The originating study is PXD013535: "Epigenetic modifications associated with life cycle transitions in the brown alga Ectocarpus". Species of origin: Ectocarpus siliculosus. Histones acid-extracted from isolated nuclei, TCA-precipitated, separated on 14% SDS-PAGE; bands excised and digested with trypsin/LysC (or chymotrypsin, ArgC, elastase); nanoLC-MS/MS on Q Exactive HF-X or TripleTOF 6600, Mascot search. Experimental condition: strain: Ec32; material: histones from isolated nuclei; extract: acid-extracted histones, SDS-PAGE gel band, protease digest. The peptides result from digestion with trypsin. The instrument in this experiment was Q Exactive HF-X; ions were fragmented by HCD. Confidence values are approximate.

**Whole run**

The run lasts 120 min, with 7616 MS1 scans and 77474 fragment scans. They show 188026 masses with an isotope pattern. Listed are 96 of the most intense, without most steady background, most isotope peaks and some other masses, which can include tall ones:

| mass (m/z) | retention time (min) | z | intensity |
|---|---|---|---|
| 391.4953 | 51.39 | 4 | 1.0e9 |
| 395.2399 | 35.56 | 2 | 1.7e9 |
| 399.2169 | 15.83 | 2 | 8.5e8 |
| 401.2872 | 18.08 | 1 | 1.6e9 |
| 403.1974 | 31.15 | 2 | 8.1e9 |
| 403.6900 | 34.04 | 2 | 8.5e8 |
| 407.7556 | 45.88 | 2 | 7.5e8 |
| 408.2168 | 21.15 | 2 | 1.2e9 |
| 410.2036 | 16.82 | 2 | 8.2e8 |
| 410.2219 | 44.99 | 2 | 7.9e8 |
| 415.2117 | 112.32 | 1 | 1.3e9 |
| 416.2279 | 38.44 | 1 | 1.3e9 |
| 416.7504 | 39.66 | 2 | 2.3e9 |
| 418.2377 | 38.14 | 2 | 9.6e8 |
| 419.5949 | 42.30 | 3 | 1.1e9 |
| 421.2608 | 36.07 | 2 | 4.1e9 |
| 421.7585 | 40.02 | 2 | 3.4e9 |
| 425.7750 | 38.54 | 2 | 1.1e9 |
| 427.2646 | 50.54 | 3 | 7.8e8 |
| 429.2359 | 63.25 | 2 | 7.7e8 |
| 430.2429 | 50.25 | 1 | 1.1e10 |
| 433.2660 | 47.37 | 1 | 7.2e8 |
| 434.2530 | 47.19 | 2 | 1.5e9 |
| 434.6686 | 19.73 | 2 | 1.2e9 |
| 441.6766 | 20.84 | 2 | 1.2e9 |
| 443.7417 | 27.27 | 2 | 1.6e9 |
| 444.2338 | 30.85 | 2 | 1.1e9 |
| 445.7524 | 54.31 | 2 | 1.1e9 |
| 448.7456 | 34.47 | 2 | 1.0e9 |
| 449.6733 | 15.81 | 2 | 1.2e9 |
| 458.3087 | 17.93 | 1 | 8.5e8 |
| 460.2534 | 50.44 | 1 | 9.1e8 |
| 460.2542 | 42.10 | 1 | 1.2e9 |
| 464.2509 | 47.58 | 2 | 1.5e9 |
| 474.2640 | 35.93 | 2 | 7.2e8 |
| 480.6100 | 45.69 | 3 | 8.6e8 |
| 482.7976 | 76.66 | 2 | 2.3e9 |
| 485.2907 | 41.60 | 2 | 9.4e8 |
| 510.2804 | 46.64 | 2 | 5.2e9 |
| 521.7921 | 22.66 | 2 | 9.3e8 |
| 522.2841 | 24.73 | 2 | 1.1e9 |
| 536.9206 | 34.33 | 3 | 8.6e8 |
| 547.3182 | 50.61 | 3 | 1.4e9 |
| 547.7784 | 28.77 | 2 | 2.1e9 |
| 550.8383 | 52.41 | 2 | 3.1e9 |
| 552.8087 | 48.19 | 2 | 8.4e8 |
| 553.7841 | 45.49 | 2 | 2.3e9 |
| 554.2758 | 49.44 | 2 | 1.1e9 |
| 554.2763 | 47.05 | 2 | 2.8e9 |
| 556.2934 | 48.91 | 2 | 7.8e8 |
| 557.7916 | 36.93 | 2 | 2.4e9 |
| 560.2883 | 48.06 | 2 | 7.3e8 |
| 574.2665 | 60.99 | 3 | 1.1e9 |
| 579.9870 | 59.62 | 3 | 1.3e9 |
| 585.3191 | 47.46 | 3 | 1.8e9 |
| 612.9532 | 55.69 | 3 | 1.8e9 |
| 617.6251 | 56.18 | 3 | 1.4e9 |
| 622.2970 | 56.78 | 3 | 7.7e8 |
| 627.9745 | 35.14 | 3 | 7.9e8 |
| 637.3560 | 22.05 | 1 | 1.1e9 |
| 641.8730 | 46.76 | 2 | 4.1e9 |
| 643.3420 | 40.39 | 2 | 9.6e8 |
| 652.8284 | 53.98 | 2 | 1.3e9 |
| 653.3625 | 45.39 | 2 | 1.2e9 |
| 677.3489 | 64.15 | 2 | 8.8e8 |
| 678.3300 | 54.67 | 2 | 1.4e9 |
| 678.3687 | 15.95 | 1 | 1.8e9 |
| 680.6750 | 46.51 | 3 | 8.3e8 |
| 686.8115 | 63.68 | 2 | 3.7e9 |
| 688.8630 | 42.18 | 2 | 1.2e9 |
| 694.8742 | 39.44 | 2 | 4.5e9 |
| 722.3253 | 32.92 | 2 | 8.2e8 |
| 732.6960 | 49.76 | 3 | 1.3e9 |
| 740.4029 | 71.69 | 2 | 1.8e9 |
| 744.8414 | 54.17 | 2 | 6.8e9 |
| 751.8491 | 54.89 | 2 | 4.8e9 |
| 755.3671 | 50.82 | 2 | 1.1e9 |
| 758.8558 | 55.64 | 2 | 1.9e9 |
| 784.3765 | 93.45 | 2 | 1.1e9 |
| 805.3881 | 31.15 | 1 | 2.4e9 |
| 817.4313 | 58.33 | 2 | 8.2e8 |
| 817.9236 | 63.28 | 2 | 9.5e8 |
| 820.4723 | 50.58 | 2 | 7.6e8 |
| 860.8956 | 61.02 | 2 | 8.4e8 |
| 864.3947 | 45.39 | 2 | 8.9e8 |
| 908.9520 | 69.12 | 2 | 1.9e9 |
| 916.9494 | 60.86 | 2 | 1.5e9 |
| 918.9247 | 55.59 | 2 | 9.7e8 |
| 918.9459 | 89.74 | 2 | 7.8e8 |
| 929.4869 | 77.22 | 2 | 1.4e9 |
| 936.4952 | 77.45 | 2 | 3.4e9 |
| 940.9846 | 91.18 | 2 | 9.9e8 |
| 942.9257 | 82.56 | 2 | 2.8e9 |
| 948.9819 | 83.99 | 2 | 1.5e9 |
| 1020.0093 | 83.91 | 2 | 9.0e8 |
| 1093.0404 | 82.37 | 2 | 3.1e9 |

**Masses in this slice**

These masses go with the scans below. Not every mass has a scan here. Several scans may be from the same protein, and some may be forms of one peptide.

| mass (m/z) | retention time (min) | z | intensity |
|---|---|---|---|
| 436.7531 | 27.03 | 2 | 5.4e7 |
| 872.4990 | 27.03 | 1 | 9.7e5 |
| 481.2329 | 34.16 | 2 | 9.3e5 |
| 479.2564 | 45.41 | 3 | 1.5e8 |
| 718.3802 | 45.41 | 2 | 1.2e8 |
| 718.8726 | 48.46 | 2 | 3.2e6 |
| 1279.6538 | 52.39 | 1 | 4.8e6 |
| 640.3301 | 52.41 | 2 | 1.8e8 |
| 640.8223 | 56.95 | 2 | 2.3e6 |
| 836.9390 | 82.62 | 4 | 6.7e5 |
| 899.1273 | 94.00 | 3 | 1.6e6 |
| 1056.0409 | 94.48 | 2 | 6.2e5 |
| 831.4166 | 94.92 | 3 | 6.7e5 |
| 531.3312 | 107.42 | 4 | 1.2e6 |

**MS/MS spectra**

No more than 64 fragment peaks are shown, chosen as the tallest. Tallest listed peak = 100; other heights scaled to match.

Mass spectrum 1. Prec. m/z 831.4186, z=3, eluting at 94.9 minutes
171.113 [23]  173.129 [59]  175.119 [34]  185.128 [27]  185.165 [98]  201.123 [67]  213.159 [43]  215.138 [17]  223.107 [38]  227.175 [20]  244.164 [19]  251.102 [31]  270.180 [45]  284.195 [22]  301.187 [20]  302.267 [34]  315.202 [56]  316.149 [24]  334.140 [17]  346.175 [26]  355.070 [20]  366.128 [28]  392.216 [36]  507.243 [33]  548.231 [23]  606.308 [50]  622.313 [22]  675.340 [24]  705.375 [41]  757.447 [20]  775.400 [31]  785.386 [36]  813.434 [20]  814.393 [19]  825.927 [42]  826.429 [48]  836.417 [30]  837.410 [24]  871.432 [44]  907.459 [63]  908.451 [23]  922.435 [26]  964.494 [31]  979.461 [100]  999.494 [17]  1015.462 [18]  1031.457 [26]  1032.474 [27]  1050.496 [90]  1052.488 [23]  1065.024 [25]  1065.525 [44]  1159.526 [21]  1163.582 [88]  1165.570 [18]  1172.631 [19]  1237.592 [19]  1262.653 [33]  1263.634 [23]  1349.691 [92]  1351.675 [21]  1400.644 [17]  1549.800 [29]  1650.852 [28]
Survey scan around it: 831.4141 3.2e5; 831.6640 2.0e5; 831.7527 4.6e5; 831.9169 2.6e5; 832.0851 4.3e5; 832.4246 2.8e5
Annotated peaks: y2 (244.164) | y3 (301.187) | y6 (622.313) | y7 (785.386) | y8 (922.435) | y9 (979.461) | y10 (1050.496) | y11 (1163.582) | y12 (1262.653) | y13 (1349.691) | y13^2 (675.340) | y15 (1549.800) | y15^2 (775.400) | y16 (1650.852) | y16^2 (825.927) | y17^2 (907.459) | y20^2 (1065.024) | b2 (201.123) | y10-H2O (1032.474) | b3-H2O (346.175) | b5-H2O (548.231) | a2 (173.129) | int(LA) (185.128) | int(VL-CO) (185.165) | int(VL) (213.159) | int(SY-CO) (223.107) | int(SY) (251.102) | int(VLA) (284.195) | int(SN(+0.98)L) (316.149) | int(YSN(+0.98)) (366.128) | y16^2 13C (826.429) | y20^2 13C (1065.525)
Candidate: LSYSN(+0.98)LYTSISVLAGHYASYGPK 0.85

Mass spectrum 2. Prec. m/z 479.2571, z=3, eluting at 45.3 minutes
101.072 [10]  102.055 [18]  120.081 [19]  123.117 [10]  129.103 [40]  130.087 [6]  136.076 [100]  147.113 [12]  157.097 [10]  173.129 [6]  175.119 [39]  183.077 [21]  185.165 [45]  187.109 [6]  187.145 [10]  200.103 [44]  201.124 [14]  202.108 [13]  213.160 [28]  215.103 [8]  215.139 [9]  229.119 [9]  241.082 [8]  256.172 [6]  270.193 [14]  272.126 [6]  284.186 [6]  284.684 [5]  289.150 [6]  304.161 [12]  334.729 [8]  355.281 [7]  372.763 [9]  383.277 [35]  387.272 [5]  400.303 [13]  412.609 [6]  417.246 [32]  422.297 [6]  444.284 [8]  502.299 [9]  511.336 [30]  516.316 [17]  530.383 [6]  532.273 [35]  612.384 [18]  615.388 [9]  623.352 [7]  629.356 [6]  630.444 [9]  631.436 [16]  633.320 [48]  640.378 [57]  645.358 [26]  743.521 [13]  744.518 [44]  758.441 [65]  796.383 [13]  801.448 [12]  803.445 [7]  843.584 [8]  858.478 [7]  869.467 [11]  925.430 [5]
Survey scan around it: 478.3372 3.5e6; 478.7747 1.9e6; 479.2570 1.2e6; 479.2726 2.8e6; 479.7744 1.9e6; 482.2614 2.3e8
Annotated peaks: y1 (175.119) | y2 (304.161) | y3 (417.246) | y4 (532.273) | y5 (633.320) | y6 (796.383) | y7 (925.430) | b2 (270.193) | b3 (383.277) | b4 (511.336) | b4^2 (256.172) | b5 (640.378) | b6 (803.445) | b5-NH3 (623.352) | a3 (355.281) | a5 (612.384) | imm. Q (101.072) | imm. E (102.055) | imm. Y (136.076)
Candidate: RLLQEYTDIER 0.99

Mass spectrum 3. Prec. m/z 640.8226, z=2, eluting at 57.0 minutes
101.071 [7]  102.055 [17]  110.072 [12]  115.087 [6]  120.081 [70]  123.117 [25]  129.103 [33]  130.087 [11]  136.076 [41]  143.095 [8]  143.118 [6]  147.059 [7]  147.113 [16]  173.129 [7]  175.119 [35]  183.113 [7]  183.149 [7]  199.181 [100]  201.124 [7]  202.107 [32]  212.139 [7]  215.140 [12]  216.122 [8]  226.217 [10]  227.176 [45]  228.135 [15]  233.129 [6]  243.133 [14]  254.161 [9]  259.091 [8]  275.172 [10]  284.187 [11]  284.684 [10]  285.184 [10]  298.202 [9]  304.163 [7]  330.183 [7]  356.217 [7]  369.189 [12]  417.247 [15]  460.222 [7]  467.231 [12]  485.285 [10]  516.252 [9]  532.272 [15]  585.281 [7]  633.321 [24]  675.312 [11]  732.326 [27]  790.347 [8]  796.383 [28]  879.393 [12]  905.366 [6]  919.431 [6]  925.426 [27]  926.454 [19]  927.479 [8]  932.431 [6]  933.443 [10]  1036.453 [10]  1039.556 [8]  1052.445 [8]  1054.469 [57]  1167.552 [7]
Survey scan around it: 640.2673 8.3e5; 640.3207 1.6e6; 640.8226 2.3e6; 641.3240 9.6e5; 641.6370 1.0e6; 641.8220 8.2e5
Against scan 2, this peptide measures about 155.12 Da lighter. Shared peaks include scan 2's y1, y2, y3, y4, y5, y6 and y7. Shifted by that mass: scan 2's b4 to 356.217 (b3 here).
Annotated peaks: y1 (175.119) | y2 (304.163) | y3 (417.247) | y4 (532.272) | y5 (633.321) | y6 (796.383) | y7 (925.426) | y8 (1054.469) | y9 (1167.552) | b2 (227.176) | b3 (356.217) | y8-H2O (1036.453) | a2 (199.181) | int(LQ(+0.98)-CO) (215.140) | int(LQ(+0.98)) (243.133) | int(Q(+0.98)E) (259.091) | imm. E (102.055) | imm. Y (136.076)
Candidate: LLQ(+0.98)EYTDIER 0.99

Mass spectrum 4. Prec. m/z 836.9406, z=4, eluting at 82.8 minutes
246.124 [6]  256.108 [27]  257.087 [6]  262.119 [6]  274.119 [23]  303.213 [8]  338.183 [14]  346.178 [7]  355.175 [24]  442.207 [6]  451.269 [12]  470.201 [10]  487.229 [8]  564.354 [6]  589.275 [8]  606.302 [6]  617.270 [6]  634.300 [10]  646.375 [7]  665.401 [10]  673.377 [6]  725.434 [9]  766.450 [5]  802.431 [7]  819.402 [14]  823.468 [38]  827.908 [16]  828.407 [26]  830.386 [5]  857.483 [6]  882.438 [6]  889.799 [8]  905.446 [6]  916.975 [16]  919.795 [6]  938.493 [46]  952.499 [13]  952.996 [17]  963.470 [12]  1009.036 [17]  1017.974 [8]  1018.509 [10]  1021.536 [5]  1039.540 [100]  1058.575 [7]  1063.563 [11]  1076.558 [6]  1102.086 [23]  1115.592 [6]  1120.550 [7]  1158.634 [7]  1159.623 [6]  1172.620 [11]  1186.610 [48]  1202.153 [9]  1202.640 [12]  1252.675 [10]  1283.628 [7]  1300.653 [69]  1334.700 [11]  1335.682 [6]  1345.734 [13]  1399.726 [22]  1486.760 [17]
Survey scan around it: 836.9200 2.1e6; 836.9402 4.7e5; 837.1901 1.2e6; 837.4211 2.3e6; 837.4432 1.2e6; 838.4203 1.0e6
Annotated peaks: y2 (303.213) | y6 (725.434) | y16^2 (916.975) | y17^2 (952.499) | y18^2 (1009.036) | y19^2 (1058.575) | y20^2 (1102.086) | y21^2 (1158.634) | y22^2 (1202.153) | y23^2 (1252.675) | y24^3 (889.799) | b3-H2O (346.178) | b26-H2O^2 (1399.726) | parent^3 (1115.592) | y17^2 13C (952.996)
Candidate: LSYSNLYTSISVLAGHYASYGPKFPVPEKR 0.90
Likely also present: WSVNFTDGTTLLYR/2 at m/z 836.92, with b2 (274.119) | y2 (338.183) | y3 (451.269) | b4 (487.229) | y4 (564.354) | b5 (634.300) | y5 (665.401) | y6 (766.450) | y7 (823.468) | y8 (938.493) | y9 (1039.540) | y10 (1186.610) | y11 (1300.653) | y13 (1486.760)

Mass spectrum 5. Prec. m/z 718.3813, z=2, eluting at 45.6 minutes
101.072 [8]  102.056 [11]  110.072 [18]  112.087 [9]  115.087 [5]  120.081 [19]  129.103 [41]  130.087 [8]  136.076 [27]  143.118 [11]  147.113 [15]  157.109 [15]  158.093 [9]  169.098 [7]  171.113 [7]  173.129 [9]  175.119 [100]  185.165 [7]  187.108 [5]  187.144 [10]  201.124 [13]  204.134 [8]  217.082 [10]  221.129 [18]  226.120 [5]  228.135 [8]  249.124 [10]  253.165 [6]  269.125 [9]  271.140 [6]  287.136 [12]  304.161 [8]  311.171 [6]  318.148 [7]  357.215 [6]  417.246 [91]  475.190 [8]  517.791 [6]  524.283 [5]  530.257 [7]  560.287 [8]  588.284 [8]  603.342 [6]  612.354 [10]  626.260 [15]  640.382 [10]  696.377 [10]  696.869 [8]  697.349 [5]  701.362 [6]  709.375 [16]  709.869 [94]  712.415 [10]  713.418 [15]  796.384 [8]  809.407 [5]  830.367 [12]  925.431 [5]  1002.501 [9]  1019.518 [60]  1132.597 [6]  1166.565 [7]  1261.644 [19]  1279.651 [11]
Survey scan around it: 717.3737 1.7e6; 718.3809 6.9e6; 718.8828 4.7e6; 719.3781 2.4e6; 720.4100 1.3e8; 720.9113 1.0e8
Same neutral mass as scan 2, at another charge and at about the same time. Recurring here: that scan's b5, y1, y2, y3, y6 and y7.
Annotated peaks: y1 (175.119) | y2 (304.161) | y3 (417.246) | y6 (796.384) | y7 (925.431) | y9 (1166.565) | y10 (1279.651) | b5 (640.382) | b8 (1019.518) | b9 (1132.597) | b10 (1261.644) | y1-H2O (157.109) | y1-NH3 (158.093) | y2-NH3 (287.136) | b2-NH3 (253.165) | b8-NH3 (1002.501) | parent-H2O^2 (709.375) | parent-NH3^2 (709.869) | int(TD) (217.082) | imm. Q (101.072) | imm. E (102.056) | imm. R-NH3 (112.087) | imm. Y (136.076)
Candidate: RLLQEYTDIER 0.99

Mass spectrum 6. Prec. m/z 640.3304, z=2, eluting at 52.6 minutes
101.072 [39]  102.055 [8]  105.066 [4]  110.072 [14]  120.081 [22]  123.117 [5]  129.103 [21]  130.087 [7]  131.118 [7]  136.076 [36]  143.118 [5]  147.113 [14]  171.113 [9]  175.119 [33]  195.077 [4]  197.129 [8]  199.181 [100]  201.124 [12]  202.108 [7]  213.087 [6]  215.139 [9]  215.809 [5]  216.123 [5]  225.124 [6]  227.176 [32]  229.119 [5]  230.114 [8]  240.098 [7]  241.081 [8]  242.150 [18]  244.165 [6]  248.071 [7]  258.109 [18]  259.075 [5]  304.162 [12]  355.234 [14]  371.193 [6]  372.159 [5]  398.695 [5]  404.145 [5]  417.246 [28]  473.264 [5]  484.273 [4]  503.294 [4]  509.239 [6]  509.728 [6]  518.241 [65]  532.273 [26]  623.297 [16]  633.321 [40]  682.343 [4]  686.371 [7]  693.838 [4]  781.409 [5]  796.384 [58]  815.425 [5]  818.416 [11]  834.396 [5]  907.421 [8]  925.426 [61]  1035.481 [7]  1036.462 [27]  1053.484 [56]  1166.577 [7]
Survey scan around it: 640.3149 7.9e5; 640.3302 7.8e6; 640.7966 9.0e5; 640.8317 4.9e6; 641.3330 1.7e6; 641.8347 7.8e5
Relative to scan 3, the neutral mass is about 0.98 Da lighter. Shared peaks include scan 3's b2, y1, y2, y3, y4, y5, y6 and y7. Shifted by that mass: that scan's b3 to 355.234, y8 to 1053.484, y9 to 1166.577.
Annotated peaks: y1 (175.119) | y2 (304.162) | y3 (417.246) | y4 (532.273) | y5 (633.321) | y6 (796.384) | y6^2 (398.695) | y7 (925.426) | y8 (1053.484) | y9 (1166.577) | b2 (227.176) | b3 (355.234) | b4 (484.273) | y7-H2O (907.421) | y8-H2O (1035.481) | y8-NH3 (1036.462) | y8-H2O^2 (518.241) | a2 (199.181) | int(DI-CO) (201.124) | int(DI) (229.119) | int(QE-CO) (230.114) | int(QE-H2O) (240.098) | int(LQ) (242.150) | int(QE) (258.109) | int(LQE) (371.193) | imm. Q (101.072) | imm. E (102.055) | imm. Y (136.076)
Candidate: LLQEYTDIER 0.99

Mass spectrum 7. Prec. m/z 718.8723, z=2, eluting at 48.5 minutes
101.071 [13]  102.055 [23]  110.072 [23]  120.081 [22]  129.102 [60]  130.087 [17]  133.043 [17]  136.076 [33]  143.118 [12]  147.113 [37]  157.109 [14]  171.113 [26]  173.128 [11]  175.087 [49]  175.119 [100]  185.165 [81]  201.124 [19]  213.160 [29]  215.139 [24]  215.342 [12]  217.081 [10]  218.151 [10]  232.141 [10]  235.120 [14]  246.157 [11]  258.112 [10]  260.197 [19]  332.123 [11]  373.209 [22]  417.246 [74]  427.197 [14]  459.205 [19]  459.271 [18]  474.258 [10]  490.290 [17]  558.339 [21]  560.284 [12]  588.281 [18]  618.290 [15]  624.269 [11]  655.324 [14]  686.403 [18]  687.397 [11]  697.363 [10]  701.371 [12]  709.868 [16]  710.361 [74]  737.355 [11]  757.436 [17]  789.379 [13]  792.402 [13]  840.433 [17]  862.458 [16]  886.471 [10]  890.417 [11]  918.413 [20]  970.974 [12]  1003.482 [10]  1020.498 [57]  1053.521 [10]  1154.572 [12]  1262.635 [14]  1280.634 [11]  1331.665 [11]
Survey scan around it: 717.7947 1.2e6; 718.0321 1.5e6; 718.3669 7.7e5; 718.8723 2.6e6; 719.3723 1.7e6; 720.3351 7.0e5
Annotated peaks: none
Candidate: no peptide assigned

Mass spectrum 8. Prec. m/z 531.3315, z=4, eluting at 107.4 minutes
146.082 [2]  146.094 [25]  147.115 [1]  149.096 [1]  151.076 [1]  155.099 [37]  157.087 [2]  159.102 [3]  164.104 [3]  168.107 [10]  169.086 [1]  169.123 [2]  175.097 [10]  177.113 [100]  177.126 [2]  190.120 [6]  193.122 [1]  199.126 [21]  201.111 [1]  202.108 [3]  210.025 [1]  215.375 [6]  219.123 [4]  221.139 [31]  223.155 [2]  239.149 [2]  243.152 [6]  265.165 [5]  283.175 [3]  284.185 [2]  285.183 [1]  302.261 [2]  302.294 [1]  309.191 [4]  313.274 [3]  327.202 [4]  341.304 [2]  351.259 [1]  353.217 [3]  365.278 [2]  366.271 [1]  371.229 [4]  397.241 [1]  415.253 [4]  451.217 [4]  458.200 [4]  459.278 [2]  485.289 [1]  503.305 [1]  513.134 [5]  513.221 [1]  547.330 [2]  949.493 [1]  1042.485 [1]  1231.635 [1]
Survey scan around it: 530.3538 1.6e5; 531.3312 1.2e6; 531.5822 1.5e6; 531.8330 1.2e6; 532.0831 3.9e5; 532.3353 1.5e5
Annotated peaks: none
Candidate: none found

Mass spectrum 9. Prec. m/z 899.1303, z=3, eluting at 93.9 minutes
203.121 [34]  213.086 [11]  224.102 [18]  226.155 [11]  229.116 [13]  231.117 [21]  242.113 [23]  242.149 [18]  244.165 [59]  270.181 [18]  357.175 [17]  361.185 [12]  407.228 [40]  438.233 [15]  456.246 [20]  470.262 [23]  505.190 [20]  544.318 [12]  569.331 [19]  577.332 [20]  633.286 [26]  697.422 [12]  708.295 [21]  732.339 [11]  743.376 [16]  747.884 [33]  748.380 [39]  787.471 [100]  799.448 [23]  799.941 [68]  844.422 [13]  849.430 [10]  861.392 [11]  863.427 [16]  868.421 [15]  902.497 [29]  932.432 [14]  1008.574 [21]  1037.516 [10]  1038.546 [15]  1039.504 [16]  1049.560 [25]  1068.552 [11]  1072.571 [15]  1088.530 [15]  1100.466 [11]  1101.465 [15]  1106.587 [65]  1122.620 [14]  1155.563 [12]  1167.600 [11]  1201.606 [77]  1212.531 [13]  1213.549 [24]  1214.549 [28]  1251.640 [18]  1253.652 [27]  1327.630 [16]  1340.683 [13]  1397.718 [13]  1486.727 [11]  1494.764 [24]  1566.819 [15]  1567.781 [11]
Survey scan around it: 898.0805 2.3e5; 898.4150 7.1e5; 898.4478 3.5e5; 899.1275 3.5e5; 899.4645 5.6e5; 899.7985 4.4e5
Annotated peaks: y2 (244.165) | y3 (407.228) | y5 (577.332) | y7 (787.471) | y8 (902.497) | y9 (1049.560) | y10 (1106.587) | y11 (1253.652) | y12 (1340.683) | y13 (1397.718) | y14 (1494.764) | y14^2 (747.884) | b3 (270.181) | b5 (456.246) | b6 (569.331) | b7 (697.422) | b10 (1072.571) | b11 (1201.606) | b21^2 (1088.530) | y2-H2O (226.155) | b5-H2O (438.233) | int(PD) (213.086) | int(PGS-H2O) (224.102) | int(DL) (229.116) | int(PGS) (242.113) | int(PDYE) (505.190) | y14^2 13C (748.380)
Candidate: LGVADLKPDYEPGSFGFDPLGLYPK 0.99

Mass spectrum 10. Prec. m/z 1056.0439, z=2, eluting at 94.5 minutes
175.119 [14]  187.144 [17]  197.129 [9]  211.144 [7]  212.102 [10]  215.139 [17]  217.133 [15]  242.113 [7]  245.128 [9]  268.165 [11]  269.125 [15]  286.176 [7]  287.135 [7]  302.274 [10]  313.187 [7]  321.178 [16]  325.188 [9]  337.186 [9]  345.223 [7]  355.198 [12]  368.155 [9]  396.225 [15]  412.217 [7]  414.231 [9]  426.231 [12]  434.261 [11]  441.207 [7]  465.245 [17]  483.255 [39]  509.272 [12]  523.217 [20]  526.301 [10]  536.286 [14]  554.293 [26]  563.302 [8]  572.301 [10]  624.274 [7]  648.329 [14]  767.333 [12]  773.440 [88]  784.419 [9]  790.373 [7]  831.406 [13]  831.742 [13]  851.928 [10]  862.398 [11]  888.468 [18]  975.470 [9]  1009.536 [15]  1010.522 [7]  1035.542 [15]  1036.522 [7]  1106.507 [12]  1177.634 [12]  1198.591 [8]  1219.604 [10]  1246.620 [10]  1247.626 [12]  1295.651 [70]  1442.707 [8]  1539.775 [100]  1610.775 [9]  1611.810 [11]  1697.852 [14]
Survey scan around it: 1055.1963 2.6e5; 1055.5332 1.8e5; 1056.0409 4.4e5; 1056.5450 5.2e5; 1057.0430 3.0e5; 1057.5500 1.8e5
Annotated peaks: y3 (321.178) | y4 (434.261) | y5 (563.302) | y7 (773.440) | y8 (888.468) | y9 (1035.542) | y10 (1198.591) | y11 (1295.651) | y11^2 (648.329) | y12 (1442.707) | y13 (1539.775) | y15 (1697.852) | b2 (215.139) | b3 (286.176) | b5 (414.231) | b7 (572.301) | b2-H2O (197.129) | b3-H2O (268.165) | b4-H2O (325.188) | b5-H2O (396.225) | b6-H2O (483.255) | b7-H2O (554.293) | a2 (187.144) | int(PL) (211.144) | int(PF-CO) (217.133) | int(PF) (245.128) | int(AGAS) (287.135) | int(LAGA) (313.187) | int(PYFD) (523.217)
Candidate: TLAGASAPFPYFDPLEISSK 0.99

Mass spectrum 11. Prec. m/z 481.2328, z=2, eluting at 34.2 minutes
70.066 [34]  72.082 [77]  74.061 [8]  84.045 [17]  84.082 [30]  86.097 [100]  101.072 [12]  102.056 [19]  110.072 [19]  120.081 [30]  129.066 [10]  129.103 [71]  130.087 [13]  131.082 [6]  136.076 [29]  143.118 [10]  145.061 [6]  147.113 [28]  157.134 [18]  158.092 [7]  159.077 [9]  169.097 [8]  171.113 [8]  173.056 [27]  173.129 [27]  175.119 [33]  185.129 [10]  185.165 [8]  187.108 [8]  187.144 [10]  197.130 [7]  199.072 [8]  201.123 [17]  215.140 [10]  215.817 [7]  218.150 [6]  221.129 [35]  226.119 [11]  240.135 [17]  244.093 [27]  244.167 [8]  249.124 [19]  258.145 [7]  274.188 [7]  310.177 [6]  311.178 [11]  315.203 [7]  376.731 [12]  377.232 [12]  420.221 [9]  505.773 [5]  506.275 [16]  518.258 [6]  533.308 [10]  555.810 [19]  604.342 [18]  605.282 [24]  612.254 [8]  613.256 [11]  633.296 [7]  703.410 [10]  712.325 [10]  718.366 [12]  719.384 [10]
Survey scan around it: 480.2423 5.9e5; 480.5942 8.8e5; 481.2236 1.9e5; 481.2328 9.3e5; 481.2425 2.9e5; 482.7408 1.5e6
Annotated peaks: y1 (175.119) | y2 (274.188) | y4 (518.258) | y5 (605.282) | y6 (718.366) | b2 (173.056) | b3 (244.093) | y1-NH3 (158.092) | a2 (145.061) | imm. V (72.082) | imm. E-H2O (84.045) | imm. L/I (86.097) | imm. E (102.056)
Candidate: DGALSDEVR 0.85

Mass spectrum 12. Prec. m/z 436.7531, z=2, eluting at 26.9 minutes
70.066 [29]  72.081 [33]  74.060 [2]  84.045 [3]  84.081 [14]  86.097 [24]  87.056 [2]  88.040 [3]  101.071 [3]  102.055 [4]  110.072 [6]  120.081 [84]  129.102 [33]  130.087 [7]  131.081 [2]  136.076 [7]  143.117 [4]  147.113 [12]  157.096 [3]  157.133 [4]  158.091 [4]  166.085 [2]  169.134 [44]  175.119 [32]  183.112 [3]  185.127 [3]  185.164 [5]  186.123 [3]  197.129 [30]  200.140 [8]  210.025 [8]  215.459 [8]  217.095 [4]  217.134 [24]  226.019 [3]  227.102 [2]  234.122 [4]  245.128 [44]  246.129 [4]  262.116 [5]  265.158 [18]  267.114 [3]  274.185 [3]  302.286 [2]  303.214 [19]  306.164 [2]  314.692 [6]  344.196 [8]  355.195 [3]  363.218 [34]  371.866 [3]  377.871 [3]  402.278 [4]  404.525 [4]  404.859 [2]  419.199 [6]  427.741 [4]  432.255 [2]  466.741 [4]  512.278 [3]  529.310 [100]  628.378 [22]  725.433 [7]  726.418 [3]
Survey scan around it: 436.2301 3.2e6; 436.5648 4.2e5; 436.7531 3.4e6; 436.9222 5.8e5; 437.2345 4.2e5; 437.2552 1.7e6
Annotated peaks: y1 (175.119) | y2 (303.214) | y3 (432.255) | y4 (529.310) | y4^2 (265.158) | y5 (628.378) | y5^2 (314.692) | y6 (725.433) | y6^2 (363.218) | b2 (245.128) | b3 (344.196) | y1-NH3 (158.091) | y4-NH3 (512.278) | a2 (217.134) | int(PV-CO) (169.134) | int(PV) (197.129) | int(PE) (227.102) | int(PEK) (355.195) | imm. P (70.066) | imm. V (72.081) | imm. E-H2O (84.045) | imm. K-NH3 (84.081) | imm. E (102.055) | imm. F (120.081)
Candidate: FPVPEKR 0.99

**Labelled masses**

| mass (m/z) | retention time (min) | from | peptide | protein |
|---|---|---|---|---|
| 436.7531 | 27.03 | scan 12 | FPVPEKR | PSB |
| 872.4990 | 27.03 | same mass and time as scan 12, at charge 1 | FPVPEKR | PSB |
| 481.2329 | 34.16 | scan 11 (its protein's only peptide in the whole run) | DGALSDEVR | Uncharacterized protein (D7G758) (rests on one peptide) |
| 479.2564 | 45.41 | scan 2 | RLLQEYTDIER | PSB |
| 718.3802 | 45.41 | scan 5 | RLLQEYTDIER | PSB |
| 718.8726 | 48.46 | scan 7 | not assigned | - |
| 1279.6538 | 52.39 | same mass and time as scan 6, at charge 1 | LLQEYTDIER | PSB |
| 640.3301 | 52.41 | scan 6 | LLQEYTDIER | PSB |
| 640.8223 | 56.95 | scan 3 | LLQ(+0.98)EYTDIER | PSB |
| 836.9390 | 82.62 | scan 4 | LSYSNLYTSISVLAGHYASYGPKFPVPEKR | PSB |
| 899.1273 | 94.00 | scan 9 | LGVADLKPDYEPGSFGFDPLGLYPK | LHCP3 |
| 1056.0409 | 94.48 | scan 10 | TLAGASAPFPYFDPLEISSK | LHCP3 |
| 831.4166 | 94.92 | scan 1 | LSYSN(+0.98)LYTSISVLAGHYASYGPK | PSB |
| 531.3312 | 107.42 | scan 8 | not assigned | - |

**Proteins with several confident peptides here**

- Scans 1, 2, 3, 4, 5, 6 and 12: 5 peptides of Photosystem II 11 kDa protein (PSB, D8LJ72). These scans cover residues 158-187 and 190-200 of its 206 residues.
- Scans 9 and 10: 2 peptides of Light harvesting complex protein (LHCP3, D8LTR4). These scans cover residues 65-84 and 172-196 of its 239 residues.